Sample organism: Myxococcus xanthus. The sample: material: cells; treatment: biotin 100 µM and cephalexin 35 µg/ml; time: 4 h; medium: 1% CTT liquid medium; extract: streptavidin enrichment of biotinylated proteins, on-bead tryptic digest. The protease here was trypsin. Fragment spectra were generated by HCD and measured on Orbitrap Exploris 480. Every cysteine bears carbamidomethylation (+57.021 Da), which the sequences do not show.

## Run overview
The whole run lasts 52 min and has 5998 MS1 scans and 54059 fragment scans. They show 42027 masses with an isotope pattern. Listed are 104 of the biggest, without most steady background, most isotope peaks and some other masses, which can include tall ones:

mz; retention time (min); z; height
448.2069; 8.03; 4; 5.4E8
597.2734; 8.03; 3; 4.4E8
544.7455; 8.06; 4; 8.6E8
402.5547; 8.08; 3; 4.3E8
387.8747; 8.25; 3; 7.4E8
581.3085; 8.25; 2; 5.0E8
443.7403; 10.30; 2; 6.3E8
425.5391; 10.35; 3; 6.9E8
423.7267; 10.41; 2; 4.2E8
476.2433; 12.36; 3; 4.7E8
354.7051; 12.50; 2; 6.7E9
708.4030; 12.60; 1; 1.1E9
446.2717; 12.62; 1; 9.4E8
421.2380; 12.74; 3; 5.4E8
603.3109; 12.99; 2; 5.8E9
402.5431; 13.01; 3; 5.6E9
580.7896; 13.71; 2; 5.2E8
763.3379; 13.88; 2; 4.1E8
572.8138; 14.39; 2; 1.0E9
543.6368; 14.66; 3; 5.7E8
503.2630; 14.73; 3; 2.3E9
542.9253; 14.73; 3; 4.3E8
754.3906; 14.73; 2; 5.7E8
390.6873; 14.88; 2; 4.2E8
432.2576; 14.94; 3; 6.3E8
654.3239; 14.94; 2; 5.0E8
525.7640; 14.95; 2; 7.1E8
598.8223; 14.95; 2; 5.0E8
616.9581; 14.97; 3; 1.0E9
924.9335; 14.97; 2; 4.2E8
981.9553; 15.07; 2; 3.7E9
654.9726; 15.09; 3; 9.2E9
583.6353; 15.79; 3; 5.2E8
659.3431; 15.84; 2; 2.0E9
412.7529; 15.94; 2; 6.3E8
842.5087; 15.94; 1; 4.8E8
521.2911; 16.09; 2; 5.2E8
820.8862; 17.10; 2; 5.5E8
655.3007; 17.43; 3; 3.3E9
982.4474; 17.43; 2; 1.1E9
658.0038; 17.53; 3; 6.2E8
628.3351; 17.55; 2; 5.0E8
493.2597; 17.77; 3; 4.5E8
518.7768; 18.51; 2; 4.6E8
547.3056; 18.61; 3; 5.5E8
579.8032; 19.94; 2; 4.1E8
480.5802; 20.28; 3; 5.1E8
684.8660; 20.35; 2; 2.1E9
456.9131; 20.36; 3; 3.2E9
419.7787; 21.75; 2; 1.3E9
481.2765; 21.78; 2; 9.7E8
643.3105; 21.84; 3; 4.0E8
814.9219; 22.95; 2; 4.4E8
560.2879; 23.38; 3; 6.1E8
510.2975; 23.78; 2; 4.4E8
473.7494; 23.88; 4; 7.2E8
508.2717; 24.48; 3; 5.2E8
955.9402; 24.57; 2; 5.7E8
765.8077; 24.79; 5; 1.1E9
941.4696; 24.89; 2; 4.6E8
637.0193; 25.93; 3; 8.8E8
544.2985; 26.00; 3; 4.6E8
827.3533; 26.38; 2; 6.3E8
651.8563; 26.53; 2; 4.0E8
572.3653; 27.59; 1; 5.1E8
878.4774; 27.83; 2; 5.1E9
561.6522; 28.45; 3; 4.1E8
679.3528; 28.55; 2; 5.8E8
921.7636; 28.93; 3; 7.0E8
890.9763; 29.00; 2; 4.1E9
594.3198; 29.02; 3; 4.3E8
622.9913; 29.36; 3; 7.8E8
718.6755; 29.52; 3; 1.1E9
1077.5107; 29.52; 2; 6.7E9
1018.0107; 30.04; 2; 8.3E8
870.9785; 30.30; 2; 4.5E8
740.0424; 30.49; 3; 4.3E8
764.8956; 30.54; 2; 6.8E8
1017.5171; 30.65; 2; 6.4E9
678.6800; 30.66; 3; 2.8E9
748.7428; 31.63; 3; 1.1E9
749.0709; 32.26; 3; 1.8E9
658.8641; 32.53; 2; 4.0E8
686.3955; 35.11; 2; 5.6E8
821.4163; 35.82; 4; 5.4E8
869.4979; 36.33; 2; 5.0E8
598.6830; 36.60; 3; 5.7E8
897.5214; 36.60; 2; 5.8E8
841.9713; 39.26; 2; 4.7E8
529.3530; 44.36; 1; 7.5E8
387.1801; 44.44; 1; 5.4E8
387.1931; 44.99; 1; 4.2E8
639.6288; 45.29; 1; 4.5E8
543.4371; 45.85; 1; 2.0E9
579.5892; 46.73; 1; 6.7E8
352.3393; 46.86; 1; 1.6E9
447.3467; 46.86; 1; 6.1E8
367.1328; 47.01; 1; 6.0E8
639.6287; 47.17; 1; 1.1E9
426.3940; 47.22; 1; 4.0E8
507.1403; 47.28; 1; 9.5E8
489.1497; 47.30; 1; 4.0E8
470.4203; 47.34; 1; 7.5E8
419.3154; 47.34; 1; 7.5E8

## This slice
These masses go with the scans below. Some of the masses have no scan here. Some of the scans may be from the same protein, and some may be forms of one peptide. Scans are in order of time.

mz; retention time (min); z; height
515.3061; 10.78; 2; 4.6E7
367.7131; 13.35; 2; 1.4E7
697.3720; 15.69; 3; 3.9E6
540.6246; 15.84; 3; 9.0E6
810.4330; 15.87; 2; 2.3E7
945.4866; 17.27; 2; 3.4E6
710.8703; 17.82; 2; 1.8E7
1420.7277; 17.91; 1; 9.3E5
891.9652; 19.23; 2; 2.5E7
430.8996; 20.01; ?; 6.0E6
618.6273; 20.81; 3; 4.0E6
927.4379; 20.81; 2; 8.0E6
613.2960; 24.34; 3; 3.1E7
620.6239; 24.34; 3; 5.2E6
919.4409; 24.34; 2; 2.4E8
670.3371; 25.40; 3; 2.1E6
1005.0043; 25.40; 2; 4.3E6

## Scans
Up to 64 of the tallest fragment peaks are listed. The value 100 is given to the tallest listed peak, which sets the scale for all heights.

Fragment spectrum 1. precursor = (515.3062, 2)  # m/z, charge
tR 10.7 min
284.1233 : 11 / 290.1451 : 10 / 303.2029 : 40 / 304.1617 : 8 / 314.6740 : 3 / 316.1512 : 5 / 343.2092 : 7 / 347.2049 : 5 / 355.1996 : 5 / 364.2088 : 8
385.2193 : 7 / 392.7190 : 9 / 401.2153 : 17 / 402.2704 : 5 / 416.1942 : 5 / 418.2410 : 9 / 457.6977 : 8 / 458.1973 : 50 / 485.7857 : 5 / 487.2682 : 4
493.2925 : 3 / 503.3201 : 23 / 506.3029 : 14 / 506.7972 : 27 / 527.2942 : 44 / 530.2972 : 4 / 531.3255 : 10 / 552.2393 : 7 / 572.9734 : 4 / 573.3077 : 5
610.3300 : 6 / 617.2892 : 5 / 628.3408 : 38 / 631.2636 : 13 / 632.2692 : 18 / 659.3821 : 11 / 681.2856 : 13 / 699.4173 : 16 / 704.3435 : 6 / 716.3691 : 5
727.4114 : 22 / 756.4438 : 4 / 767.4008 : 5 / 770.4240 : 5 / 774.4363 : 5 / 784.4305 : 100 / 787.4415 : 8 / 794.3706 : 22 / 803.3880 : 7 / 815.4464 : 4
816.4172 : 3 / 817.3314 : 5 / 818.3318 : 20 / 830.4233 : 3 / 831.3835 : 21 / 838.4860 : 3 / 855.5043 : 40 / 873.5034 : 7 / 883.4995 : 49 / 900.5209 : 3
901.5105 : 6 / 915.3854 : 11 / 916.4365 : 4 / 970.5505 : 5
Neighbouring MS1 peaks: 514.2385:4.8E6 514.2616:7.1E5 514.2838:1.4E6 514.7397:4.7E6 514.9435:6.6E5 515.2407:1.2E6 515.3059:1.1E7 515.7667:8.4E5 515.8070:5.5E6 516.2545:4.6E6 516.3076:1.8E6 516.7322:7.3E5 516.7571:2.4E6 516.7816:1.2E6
Sequence: RVVGDTVGVK 99%
Ions assigned: 784.4305 b8+, 883.4995 b9+, 527.2942 b5+, 855.5043 a9+, 303.2029 y3+, 628.3408 b6+, 506.7972 prec-NH3++, 503.3201 y5+, 727.4114 b7+, 699.4173 a7+, 506.3029 prec-H2O++, 392.7190 b8++, 364.2088 b7++, 873.5034 y9+, 610.3300 b6-H2O+, 355.1996 b7-H2O++, 774.4363 y8+, 402.2704 y4+, 767.4008 b8-NH3+, 316.1512 internal DTV, 314.6740 b6++

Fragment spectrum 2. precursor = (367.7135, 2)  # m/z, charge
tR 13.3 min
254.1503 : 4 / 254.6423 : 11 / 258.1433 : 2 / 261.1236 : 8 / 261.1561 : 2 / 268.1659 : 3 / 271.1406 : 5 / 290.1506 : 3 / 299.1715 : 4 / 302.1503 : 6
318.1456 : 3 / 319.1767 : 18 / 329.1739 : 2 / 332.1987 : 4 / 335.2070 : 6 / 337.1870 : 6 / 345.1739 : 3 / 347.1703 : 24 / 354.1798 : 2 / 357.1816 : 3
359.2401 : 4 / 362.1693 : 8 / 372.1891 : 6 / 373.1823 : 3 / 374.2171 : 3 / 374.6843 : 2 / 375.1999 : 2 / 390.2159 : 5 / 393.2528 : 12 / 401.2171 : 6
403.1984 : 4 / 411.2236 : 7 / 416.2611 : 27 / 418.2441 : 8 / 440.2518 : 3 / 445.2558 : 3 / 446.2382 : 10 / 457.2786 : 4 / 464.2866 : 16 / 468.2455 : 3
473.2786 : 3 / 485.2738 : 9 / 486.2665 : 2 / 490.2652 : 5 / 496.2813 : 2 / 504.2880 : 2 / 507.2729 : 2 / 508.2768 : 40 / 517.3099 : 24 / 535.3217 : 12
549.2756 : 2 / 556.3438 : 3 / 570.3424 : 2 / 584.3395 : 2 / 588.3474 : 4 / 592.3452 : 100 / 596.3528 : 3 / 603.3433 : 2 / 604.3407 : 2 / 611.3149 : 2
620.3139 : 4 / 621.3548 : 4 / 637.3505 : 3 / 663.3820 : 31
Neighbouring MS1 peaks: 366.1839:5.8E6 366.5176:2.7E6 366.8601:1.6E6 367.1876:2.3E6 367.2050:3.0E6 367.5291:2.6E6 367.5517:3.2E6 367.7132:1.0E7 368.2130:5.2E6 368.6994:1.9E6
Sequence: AAGAAFVK 99%
Ions assigned: 592.3452 y6+, 663.3820 y7+, 347.1703 internal GAAF, 464.2866 y4+, 393.2528 y3+, 535.3217 y5+, 271.1406 b4+, 332.1987 y7++, 290.1506 internal AAF, 268.1659 y5++

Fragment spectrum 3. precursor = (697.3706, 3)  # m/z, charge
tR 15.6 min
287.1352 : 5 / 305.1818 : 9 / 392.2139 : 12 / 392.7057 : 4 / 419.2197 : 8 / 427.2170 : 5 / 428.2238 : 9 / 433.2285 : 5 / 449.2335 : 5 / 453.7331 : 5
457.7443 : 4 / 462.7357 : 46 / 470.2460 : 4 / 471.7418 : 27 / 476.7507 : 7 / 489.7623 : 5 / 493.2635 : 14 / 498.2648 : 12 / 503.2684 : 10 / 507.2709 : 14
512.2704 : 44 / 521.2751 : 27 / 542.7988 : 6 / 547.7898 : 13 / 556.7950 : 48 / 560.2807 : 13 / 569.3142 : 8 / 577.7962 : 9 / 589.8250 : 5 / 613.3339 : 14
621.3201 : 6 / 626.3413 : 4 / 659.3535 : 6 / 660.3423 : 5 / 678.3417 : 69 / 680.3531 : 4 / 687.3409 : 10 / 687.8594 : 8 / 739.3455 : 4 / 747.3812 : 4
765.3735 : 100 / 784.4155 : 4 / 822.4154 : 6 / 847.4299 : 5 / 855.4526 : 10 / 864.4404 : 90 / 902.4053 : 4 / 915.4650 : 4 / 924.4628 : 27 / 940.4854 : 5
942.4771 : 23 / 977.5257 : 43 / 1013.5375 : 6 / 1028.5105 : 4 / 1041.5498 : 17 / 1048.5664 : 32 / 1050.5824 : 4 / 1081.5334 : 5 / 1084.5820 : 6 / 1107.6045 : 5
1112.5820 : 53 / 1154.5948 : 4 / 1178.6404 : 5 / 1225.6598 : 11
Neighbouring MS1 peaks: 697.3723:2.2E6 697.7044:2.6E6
Sequence: AGANRVGASASVAIVSGQTSSAK via the M+1 peak 99%
Ions assigned: 765.3735 y8+, 864.4404 y9+, 678.3417 y7+, 1112.5820 b13+, 556.7950 b13++, 462.7357 b11-H2O++, 512.2704 b12-H2O++, 977.5257 y10+, 1048.5664 y11+, 471.7418 b11++, 521.2751 b12++, 924.4628 b11-H2O+, 942.4771 b11+, 1041.5498 b12+, 493.2635 y5+, 613.3339 b14++, 547.7898 b13-H2O++, 392.2139 y4+, 1225.6598 b14+, 855.4526 b10+, 305.1818 y3+, 428.2238 b10++, 687.8594 y15-H2O++, 419.2197 b10-H2O++, 569.3142 b6+, 621.3201 y6+, 1084.5820 a13+, 287.1352 internal GQT, 784.4155 b9+, 626.3413 b7+, 392.7057 b9++, 470.2460 b5+, 680.3531 b8-NH3+

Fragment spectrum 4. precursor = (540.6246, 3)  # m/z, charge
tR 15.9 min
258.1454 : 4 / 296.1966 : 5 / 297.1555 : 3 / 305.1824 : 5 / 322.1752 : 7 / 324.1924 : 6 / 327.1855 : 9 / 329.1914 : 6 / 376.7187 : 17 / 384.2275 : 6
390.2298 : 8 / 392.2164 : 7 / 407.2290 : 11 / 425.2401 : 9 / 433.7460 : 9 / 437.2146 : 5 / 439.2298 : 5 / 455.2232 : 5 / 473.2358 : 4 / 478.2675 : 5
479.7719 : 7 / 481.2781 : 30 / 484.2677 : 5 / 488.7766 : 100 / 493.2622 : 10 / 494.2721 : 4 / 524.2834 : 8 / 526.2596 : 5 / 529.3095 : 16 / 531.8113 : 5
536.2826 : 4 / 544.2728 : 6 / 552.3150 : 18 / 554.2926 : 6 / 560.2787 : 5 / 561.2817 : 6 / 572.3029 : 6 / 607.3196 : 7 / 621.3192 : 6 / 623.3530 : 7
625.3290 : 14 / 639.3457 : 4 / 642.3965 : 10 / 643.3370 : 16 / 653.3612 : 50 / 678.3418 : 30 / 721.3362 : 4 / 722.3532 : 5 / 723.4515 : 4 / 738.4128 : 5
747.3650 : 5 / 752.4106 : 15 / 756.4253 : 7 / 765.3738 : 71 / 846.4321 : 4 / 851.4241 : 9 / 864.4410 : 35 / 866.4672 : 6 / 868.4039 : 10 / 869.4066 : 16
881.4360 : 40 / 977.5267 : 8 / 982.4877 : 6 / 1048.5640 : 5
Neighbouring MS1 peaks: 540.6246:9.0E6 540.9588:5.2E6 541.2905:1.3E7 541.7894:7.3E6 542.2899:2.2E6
Sequence: VGASASVAIVSGQTSSAK 99%
Ions assigned: 765.3738 y8+, 864.4410 y9+, 678.3418 y7+, 643.3370 b8+, 625.3290 b8-H2O+, 493.2622 y5+, 977.5267 y10+, 756.4253 b9+, 392.2164 y4+, 572.3029 b7+, 621.3192 y6+, 554.2926 b7-H2O+, 455.2232 b6-H2O+, 738.4128 b9-H2O+, 747.3650 y8-H2O+, 305.1824 y3+, 1048.5640 y11+, 258.1454 internal ASV, 473.2358 b6+, 846.4321 y9-H2O+, 297.1555 b4-H2O+

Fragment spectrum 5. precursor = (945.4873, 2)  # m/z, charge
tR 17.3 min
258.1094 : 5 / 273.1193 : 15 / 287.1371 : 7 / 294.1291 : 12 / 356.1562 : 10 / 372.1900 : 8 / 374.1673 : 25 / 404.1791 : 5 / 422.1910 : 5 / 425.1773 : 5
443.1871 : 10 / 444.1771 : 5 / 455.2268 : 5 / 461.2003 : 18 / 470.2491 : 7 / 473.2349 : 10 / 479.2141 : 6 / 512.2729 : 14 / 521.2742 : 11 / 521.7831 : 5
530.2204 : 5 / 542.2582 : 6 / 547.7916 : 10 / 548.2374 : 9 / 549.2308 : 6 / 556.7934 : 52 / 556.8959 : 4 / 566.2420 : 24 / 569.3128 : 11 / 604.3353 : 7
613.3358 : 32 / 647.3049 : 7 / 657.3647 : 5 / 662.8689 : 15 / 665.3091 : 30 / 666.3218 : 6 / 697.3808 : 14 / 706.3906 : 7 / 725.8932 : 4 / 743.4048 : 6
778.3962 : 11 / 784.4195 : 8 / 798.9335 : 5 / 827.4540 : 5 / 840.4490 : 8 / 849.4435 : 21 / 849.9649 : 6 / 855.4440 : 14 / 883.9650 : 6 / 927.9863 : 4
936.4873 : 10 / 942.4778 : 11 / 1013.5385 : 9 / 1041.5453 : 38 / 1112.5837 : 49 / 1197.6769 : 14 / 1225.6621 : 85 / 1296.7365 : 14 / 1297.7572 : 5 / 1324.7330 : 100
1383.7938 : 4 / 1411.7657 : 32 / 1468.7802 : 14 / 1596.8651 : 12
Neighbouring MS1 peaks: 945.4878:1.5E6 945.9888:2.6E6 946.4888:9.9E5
Sequence: AGANRVGASASVAIVSGQTSS 99%
Ions assigned: 1324.7330 b15+, 1225.6621 b14+, 556.7934 b13++, 1112.5837 b13+, 1041.5453 b12+, 1411.7657 b16+, 613.3358 b14++, 665.3091 y7+, 374.1673 internal SGQT, 566.2420 y6+, 849.4435 y9+, 461.2003 y5-H2O+, 662.8689 b15++, 273.1193 internal SGQ, 1296.7365 a15+, 1468.7802 b17+, 1197.6769 a14+, 512.2729 b12-H2O++, 855.4440 b10+, 697.3808 b8+, 1596.8651 b18+, 294.1291 y3+, 778.3962 y8+, 521.2742 b12++, 569.3128 b6+, 942.4778 b11+, 936.4873 prec-H2O++, 547.7916 b13-H2O++, 548.2374 y6-H2O+, 372.1900 internal VSGQ, 840.4490 b19-H2O++, 784.4195 b9+, 287.1371 internal GQT, 470.2491 b5+, 647.3049 y7-H2O+, 706.3906 b16++, 604.3353 b14-H2O++, 883.9650 b20-H2O++, 479.2141 y5+, 422.1910 y4+, 827.4540 a10+, 404.1791 y4-H2O+, 798.9335 b18++, 725.8932 b17-H2O++

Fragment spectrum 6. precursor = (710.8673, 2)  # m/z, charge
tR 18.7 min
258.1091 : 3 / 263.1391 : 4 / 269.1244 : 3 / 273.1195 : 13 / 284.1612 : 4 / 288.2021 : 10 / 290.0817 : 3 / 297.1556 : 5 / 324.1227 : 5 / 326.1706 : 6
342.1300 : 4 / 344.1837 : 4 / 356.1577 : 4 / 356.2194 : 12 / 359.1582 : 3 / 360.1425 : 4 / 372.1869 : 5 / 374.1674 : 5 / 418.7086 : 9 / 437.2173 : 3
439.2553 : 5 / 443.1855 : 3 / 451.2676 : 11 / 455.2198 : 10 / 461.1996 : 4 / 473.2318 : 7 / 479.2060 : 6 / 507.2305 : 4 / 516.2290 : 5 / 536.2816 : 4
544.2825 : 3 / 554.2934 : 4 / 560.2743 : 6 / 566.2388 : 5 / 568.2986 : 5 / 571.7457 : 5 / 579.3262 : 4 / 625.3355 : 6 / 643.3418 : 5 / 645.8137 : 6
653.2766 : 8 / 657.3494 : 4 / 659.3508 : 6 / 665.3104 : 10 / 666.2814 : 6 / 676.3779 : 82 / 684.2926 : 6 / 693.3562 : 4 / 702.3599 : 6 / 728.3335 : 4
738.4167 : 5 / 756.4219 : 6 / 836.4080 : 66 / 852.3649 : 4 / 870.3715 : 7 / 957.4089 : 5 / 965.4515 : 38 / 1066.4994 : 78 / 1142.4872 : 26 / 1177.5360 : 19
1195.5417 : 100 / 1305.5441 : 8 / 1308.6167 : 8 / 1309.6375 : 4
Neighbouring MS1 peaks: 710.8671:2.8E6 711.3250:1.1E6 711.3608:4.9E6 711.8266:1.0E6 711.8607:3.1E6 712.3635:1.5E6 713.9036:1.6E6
Relative to scan 4, this peptide measures about 199.13 Da lighter. Shared peaks include scan 4's b6+, b8+ and b9+. Moved by the same mass: scan 4's y7+ to 479.2060 (y5+ here), y8+ to 566.2388 (y6+ here), y9+ to 665.3104 (y7+ here).
Sequence: VGASASVAIVSGQTSS 90%
Ions assigned: 455.2198 b6-H2O+, 665.3104 y7+, 473.2318 b6+, 702.3599 prec-NH3++, 625.3355 b8-H2O+, 756.4219 b9+, 479.2060 y5+, 566.2388 y6+, 738.4167 b9-H2O+, 643.3418 b8+, 297.1556 b4-H2O+, 461.1996 y5-H2O+, 554.2934 b7-H2O+

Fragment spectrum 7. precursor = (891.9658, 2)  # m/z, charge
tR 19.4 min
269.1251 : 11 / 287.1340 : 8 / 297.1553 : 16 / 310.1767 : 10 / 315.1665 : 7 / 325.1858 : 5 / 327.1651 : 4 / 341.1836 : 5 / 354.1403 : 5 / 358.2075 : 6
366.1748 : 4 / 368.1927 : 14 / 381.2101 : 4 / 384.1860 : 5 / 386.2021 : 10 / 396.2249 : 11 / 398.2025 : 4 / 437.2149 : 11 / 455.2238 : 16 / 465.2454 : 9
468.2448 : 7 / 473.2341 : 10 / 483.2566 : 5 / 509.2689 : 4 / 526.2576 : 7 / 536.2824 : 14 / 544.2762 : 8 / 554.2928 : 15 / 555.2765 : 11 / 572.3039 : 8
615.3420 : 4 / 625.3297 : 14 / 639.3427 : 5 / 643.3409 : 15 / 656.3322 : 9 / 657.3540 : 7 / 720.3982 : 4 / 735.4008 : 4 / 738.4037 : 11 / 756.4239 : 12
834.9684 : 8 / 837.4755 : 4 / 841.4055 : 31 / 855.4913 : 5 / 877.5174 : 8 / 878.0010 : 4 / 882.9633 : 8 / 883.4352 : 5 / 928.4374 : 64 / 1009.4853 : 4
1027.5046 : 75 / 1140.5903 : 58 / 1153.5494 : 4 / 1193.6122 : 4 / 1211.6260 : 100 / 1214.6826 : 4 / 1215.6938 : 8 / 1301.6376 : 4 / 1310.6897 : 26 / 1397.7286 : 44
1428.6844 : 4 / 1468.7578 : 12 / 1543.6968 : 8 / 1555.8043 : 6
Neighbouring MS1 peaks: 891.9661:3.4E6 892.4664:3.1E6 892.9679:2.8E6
Compared with scan 4, the neutral mass is about 163.07 Da heavier. The peaks in common include scan 4's b6+, b7+, b8+ and b9+. Shifted by that mass: that scan's y3+ to 468.2448 (y4+ here), y4+ to 555.2765 (y5+ here), y7+ to 841.4055 (y8+ here), y8+ to 928.4374 (y9+ here), y9+ to 1027.5046 (y10+ here).
Sequence: VGASASVAIVSGQTSSAKY 99%
Ions assigned: 1211.6260 y12+, 1027.5046 y10+, 928.4374 y9+, 1140.5903 y11+, 1397.7286 y14+, 841.4055 y8+, 1310.6897 y13+, 297.1553 b4-H2O+, 455.2238 b6-H2O+, 643.3409 b8+, 554.2928 b7-H2O+, 625.3297 b8-H2O+, 368.1927 b5-H2O+, 756.4239 b9+, 1468.7578 y15+, 269.1251 internal GQT-H2O, 555.2765 y5+, 473.2341 b6+, 310.1767 y2+, 386.2021 b5+, 287.1340 internal GQT, 572.3039 b7+, 882.9633 prec-H2O++, 468.2448 y4+, 315.1665 b4+, 358.2075 a5+, 1555.8043 y16+, 855.4913 b10+, 1009.4853 y10-H2O+, 1193.6122 y12-H2O+, 381.2101 y3+, 837.4755 b10-H2O+, 615.3420 a8+

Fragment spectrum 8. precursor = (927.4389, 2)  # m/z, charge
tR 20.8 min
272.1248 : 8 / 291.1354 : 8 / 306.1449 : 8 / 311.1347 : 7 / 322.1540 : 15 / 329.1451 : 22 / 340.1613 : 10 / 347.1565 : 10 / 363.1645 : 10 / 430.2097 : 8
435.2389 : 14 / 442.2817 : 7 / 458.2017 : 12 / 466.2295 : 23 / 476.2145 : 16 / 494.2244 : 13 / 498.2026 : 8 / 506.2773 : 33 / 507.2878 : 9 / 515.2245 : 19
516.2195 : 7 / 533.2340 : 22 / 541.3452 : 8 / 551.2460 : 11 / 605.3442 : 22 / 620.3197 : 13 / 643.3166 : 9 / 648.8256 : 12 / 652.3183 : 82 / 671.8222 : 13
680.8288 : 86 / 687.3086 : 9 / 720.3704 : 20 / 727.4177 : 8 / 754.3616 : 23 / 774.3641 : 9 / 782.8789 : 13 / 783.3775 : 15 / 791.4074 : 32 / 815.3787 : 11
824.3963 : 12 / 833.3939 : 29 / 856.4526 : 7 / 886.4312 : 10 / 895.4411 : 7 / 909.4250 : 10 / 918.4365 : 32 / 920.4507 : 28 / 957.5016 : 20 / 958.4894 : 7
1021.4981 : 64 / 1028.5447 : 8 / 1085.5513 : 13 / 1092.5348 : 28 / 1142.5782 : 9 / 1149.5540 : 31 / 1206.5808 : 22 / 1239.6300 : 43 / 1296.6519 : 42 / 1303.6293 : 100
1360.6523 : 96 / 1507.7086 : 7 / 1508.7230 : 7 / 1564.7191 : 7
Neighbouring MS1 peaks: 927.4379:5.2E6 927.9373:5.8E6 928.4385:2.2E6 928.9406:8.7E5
Sequence: TSTGFGPGGATEADVALM(ox)R 99%
Ions assigned: 1303.6293 y13+, 1360.6523 y14+, 680.8288 y14++, 652.3183 y13++, 1021.4981 y9+, 1239.6300 y13-CH4SO+, 1296.6519 y14-CH4SO+, 506.2773 y4+, 918.4365 prec-H2O++, 791.4074 y7+, 1149.5540 y11+, 1092.5348 y10+, 920.4507 y8+, 466.2295 a5+, 754.3616 y15++, 605.3442 y5+, 533.2340 b6-H2O+, 1206.5808 y12+, 329.1451 b4-H2O+, 720.3704 y6+, 957.5016 y9-CH4SO+, 476.2145 b5-H2O+, 783.3775 y16++ iso1, 322.1540 y2+, 435.2389 y3+, 494.2244 b5+, 782.8789 y16++, 671.8222 y14-H2O++, 620.3197 y13-CH4SO++, 1085.5513 y11-CH4SO+, 824.3963 y17-H2O++, 551.2460 b6+, 363.1645 internal TGFG, 347.1565 b4+, 643.3166 y13-H2O++, 1142.5782 y12-CH4SO+, 774.3641 y16-NH3++, 687.3086 b8-H2O+, 306.1449 internal TGF, 272.1248 b3-H2O+, 541.3452 y5-CH4SO+, 856.4526 y8-CH4SO+, 1508.7230 y15+ iso1, 1507.7086 y15+, 895.4411 prec-CH4SO++

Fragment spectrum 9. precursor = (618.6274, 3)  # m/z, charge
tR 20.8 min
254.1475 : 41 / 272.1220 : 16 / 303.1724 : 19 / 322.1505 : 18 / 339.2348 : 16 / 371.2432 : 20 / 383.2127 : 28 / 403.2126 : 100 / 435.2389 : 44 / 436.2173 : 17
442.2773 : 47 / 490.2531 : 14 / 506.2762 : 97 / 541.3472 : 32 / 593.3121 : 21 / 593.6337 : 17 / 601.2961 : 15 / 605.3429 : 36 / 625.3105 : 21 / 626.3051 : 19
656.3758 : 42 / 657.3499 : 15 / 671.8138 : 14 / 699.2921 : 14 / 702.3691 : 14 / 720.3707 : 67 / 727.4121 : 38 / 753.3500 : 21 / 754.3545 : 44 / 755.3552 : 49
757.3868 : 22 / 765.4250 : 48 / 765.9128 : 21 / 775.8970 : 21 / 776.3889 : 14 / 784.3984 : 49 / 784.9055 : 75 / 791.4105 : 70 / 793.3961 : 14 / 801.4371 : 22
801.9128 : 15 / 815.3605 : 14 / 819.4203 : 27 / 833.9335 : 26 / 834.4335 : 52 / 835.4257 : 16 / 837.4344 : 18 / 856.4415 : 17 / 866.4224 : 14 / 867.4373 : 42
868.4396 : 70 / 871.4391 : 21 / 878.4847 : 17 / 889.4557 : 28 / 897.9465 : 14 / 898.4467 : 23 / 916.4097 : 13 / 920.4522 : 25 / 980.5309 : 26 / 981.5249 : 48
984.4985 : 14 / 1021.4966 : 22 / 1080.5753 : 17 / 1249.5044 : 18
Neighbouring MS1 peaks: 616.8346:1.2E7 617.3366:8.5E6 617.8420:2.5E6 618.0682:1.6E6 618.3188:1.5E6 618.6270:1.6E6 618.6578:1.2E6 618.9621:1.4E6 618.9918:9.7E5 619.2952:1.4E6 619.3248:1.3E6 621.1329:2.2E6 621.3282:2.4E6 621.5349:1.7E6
The same neutral mass as scan 8, in a different charge state and at about the same time. Recurring here: scan 8's y3+, y4+, y5+, y6+, y7+, y8+, y9+ and y15++.
Sequence: TSTGFGPGGATEADVALM(ox)R 99%
Ions assigned: 506.2762 y4+, 791.4105 y7+, 720.3707 y6+, 442.2773 y4-CH4SO+, 754.3545 y15++, 435.2389 y3+, 656.3758 y6-CH4SO+, 727.4121 y7-CH4SO+, 605.3429 y5+, 541.3472 y5-CH4SO+, 920.4522 y8+, 1021.4966 y9+, 303.1724 y5++, 322.1505 y2+, 272.1220 b3-H2O+, 671.8138 y14-H2O++, 702.3691 y6-H2O+, 815.3605 b10-H2O+, 916.4097 b11-H2O+

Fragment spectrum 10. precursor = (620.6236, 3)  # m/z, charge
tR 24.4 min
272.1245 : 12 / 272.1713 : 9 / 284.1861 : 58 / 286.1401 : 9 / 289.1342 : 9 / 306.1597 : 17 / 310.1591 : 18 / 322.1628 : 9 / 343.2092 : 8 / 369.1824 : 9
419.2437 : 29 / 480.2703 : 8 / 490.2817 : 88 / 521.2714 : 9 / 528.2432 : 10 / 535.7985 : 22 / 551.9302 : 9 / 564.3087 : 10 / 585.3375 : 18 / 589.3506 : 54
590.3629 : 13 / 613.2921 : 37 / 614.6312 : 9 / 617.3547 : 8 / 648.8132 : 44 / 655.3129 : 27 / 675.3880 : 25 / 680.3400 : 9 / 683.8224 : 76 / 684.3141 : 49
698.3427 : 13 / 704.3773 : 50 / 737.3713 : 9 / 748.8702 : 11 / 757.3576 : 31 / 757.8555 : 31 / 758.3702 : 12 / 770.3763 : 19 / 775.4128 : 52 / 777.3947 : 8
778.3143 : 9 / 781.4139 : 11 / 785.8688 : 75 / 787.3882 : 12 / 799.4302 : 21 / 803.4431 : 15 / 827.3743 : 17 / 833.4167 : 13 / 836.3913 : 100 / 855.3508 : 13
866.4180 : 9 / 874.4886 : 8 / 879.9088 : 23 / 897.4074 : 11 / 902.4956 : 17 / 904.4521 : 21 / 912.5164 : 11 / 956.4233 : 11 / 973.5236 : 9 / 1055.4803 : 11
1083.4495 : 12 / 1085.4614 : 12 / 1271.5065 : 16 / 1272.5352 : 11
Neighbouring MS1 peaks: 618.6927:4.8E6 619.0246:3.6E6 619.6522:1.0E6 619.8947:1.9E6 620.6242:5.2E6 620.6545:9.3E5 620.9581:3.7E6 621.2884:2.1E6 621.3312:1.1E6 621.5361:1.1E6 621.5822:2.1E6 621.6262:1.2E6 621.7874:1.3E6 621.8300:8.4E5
Sequence: no confident match

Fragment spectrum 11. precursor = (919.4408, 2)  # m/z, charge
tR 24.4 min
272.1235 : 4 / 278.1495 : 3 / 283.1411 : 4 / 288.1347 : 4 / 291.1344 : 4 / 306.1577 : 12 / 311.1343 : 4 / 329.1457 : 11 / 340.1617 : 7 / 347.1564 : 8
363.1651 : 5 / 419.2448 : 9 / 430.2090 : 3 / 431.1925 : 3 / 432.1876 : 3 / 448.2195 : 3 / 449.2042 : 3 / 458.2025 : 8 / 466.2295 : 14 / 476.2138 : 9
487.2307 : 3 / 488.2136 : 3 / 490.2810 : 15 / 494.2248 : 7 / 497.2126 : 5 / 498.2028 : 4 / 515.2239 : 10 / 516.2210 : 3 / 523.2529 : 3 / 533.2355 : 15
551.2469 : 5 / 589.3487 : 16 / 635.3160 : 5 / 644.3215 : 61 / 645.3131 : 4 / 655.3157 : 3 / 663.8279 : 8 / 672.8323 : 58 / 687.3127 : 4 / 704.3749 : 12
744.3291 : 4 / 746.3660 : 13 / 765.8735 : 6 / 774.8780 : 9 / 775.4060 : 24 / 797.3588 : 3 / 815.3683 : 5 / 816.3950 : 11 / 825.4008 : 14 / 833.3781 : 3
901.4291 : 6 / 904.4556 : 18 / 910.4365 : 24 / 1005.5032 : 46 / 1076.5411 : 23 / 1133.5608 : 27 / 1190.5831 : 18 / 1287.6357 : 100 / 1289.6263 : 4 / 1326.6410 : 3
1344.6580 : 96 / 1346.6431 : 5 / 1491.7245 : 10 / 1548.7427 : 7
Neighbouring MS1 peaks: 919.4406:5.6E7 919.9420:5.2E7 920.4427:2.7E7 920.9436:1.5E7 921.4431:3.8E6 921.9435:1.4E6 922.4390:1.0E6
Relative to scan 9, this peptide measures about 15.99 Da lighter. Moved by the same mass: that scan's y2+ to 306.1577, y3+ to 419.2448, y4+ to 490.2810, y5+ to 589.3487, y6+ to 704.3749.
Sequence: TSTGFGPGGATEADVALMR 99%
Ions assigned: 1287.6357 y13+, 1344.6580 y14+, 644.3215 y13++, 672.8323 y14++, 1005.5032 y9+, 1133.5608 y11+, 775.4060 y7+, 910.4365 prec-H2O++, 1076.5411 y10+, 1190.5831 y12+, 904.4556 y8+, 589.3487 y5+, 490.2810 y4+, 533.2355 b6-H2O+, 825.4008 y17++, 466.2295 a5+, 746.3660 y15++, 306.1577 y2+, 704.3749 y6+, 816.3950 y17-H2O++, 329.1457 b4-H2O+, 1491.7245 y15+, 774.8780 y16++, 476.2138 b5-H2O+, 419.2448 y3+, 663.8279 y14-H2O++, 347.1564 b4+, 1548.7427 y16+, 494.2248 b5+, 765.8735 y16-H2O++, 635.3160 y13-H2O++, 363.1651 internal TGFG, 551.2469 b6+, 815.3683 b10-H2O+, 272.1235 b3-H2O+, 687.3127 b8-H2O+, 744.3291 b9-H2O+, 283.1411 internal PGGA, 1326.6410 y14-H2O+, 833.3781 b10+, 523.2529 a6+

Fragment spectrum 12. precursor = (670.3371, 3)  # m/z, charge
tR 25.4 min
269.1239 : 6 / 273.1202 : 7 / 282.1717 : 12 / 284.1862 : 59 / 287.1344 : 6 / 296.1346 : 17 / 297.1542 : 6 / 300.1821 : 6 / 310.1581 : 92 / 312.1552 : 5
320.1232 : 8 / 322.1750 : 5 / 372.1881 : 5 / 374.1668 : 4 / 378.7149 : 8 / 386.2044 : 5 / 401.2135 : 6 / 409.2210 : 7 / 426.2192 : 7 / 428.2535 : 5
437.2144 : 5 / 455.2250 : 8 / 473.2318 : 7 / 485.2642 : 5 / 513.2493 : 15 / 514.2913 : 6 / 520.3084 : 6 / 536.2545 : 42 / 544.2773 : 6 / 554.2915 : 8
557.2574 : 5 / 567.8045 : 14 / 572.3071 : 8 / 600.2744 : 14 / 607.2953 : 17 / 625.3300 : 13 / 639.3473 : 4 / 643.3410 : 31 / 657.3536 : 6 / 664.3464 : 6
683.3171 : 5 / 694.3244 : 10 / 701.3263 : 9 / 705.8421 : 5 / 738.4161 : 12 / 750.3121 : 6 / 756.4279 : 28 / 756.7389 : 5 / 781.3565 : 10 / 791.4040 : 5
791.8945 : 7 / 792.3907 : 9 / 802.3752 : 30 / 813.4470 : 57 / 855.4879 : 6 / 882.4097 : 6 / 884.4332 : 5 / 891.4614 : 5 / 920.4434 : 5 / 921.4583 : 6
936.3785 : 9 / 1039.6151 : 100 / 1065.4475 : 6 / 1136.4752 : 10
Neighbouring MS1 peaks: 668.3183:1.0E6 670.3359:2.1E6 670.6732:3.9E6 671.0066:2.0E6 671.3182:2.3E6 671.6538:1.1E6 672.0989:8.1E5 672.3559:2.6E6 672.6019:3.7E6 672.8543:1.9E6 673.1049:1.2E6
Compared with scan 7, the neutral mass is about 226.07 Da heavier. Recurring here: that scan's b5+, b6+, b7+, b8+, b9+ and b10+. Shifted by that mass: scan 7's y2+ to 536.2545, y3+ to 607.2953, y4+ to 694.3244, y5+ to 781.3565.
Sequence: VGASASVAIVSGQTSSAK(bio)Y 90%
Ions assigned: 536.2545 y2+, 643.3410 b8+, 756.4279 b9+, 607.2953 y3+, 513.2493 internal SAK(bio), 625.3300 b8-H2O+, 738.4161 b9-H2O+, 694.3244 y4+, 781.3565 y5+, 572.3071 b7+, 455.2250 b6-H2O+, 554.2915 b7-H2O+, 273.1202 internal SGQ, 473.2318 b6+, 855.4879 b10+, 882.4097 y6+, 664.3464 prec-H2O+++, 297.1542 b4-H2O+, 287.1344 internal GQT, 269.1239 internal GQT-H2O, 386.2044 b5+, 372.1881 internal VSGQ, 374.1668 internal SGQT

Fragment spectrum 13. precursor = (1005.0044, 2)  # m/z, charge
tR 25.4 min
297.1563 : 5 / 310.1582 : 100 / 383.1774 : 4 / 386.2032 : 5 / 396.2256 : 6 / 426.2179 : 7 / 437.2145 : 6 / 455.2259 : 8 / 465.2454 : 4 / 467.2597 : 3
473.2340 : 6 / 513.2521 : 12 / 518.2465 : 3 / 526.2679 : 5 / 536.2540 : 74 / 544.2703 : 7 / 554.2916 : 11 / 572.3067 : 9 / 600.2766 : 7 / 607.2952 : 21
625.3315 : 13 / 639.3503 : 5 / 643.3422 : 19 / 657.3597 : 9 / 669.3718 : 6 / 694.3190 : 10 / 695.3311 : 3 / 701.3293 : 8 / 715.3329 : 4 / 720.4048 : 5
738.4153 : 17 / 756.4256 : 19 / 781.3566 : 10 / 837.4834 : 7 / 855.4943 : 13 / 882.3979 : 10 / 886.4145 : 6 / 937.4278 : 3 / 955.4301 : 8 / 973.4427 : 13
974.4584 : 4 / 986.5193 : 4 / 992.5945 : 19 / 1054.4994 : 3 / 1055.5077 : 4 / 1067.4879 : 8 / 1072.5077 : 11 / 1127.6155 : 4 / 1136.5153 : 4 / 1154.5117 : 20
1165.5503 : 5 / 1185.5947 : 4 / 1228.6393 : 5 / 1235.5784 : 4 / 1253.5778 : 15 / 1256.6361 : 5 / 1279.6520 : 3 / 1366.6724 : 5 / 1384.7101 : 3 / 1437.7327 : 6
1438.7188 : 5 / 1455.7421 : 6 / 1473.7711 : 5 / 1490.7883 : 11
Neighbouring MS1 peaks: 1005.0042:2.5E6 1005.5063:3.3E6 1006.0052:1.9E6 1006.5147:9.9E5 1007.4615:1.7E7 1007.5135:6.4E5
Same neutral mass as scan 12, at another charge and at about the same time. The peaks in common include that scan's b8+, b9+, b10+, y2+, y3+, y4+, y5+ and y6+.
Sequence: VGASASVAIVSGQTSSAK(bio)Y 90%
Ions assigned: 536.2540 y2+, 607.2952 y3+, 1154.5117 y9+, 756.4256 b9+, 643.3422 b8+, 738.4153 b9-H2O+, 1253.5778 y10+, 855.4943 b10+, 625.3315 b8-H2O+, 513.2521 internal SAK(bio), 554.2916 b7-H2O+, 882.3979 y6+, 694.3190 y4+, 781.3566 y5+, 572.3067 b7+, 455.2259 b6-H2O+, 1067.4879 y8+, 837.4834 b10-H2O+, 426.2179 internal AK(bio), 1437.7327 y12+, 1455.7421 b17-H2O+, 473.2340 b6+, 1366.6724 y11+, 1473.7711 b17+, 386.2032 b5+, 1228.6393 b14+, 297.1563 b4-H2O+, 1136.5153 y9-H2O+, 1235.5784 y10-H2O+, 1127.6155 b13+, 1384.7101 b16-H2O+, 518.2465 y2-H2O+

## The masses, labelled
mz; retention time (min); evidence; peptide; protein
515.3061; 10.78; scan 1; RVVGDTVGVK; deoC
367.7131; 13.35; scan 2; AAGAAFVK; deoC
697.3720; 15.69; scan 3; AGANRVGASASVAIVSGQTSSAK via the M+1 peak; deoC
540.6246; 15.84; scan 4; VGASASVAIVSGQTSSAK; deoC
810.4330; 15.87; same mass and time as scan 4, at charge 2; VGASASVAIVSGQTSSAK; deoC
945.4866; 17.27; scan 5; AGANRVGASASVAIVSGQTSS; deoC
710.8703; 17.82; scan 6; VGASASVAIVSGQTSS; deoC
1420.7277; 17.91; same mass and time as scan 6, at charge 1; VGASASVAIVSGQTSS; deoC
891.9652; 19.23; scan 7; VGASASVAIVSGQTSSAKY; deoC
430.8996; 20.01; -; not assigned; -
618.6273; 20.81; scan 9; TSTGFGPGGATEADVALM(ox)R; deoC
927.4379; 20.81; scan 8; TSTGFGPGGATEADVALM(ox)R; deoC
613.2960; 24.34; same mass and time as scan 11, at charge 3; TSTGFGPGGATEADVALMR; deoC
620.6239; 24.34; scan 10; not assigned; -
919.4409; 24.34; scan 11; TSTGFGPGGATEADVALMR; deoC
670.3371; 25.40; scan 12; VGASASVAIVSGQTSSAK(bio)Y; deoC
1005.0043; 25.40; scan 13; VGASASVAIVSGQTSSAK(bio)Y; deoC

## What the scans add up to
- Scans 1, 2, 3, 4, 5, 6, 7, 8, 9, 11, 12 and 13: 8 peptides of Deoxyribose-phosphate aldolase (deoC, Q1D0G6). These scans cover residues 151-187 and 204-227 of its 227 residues.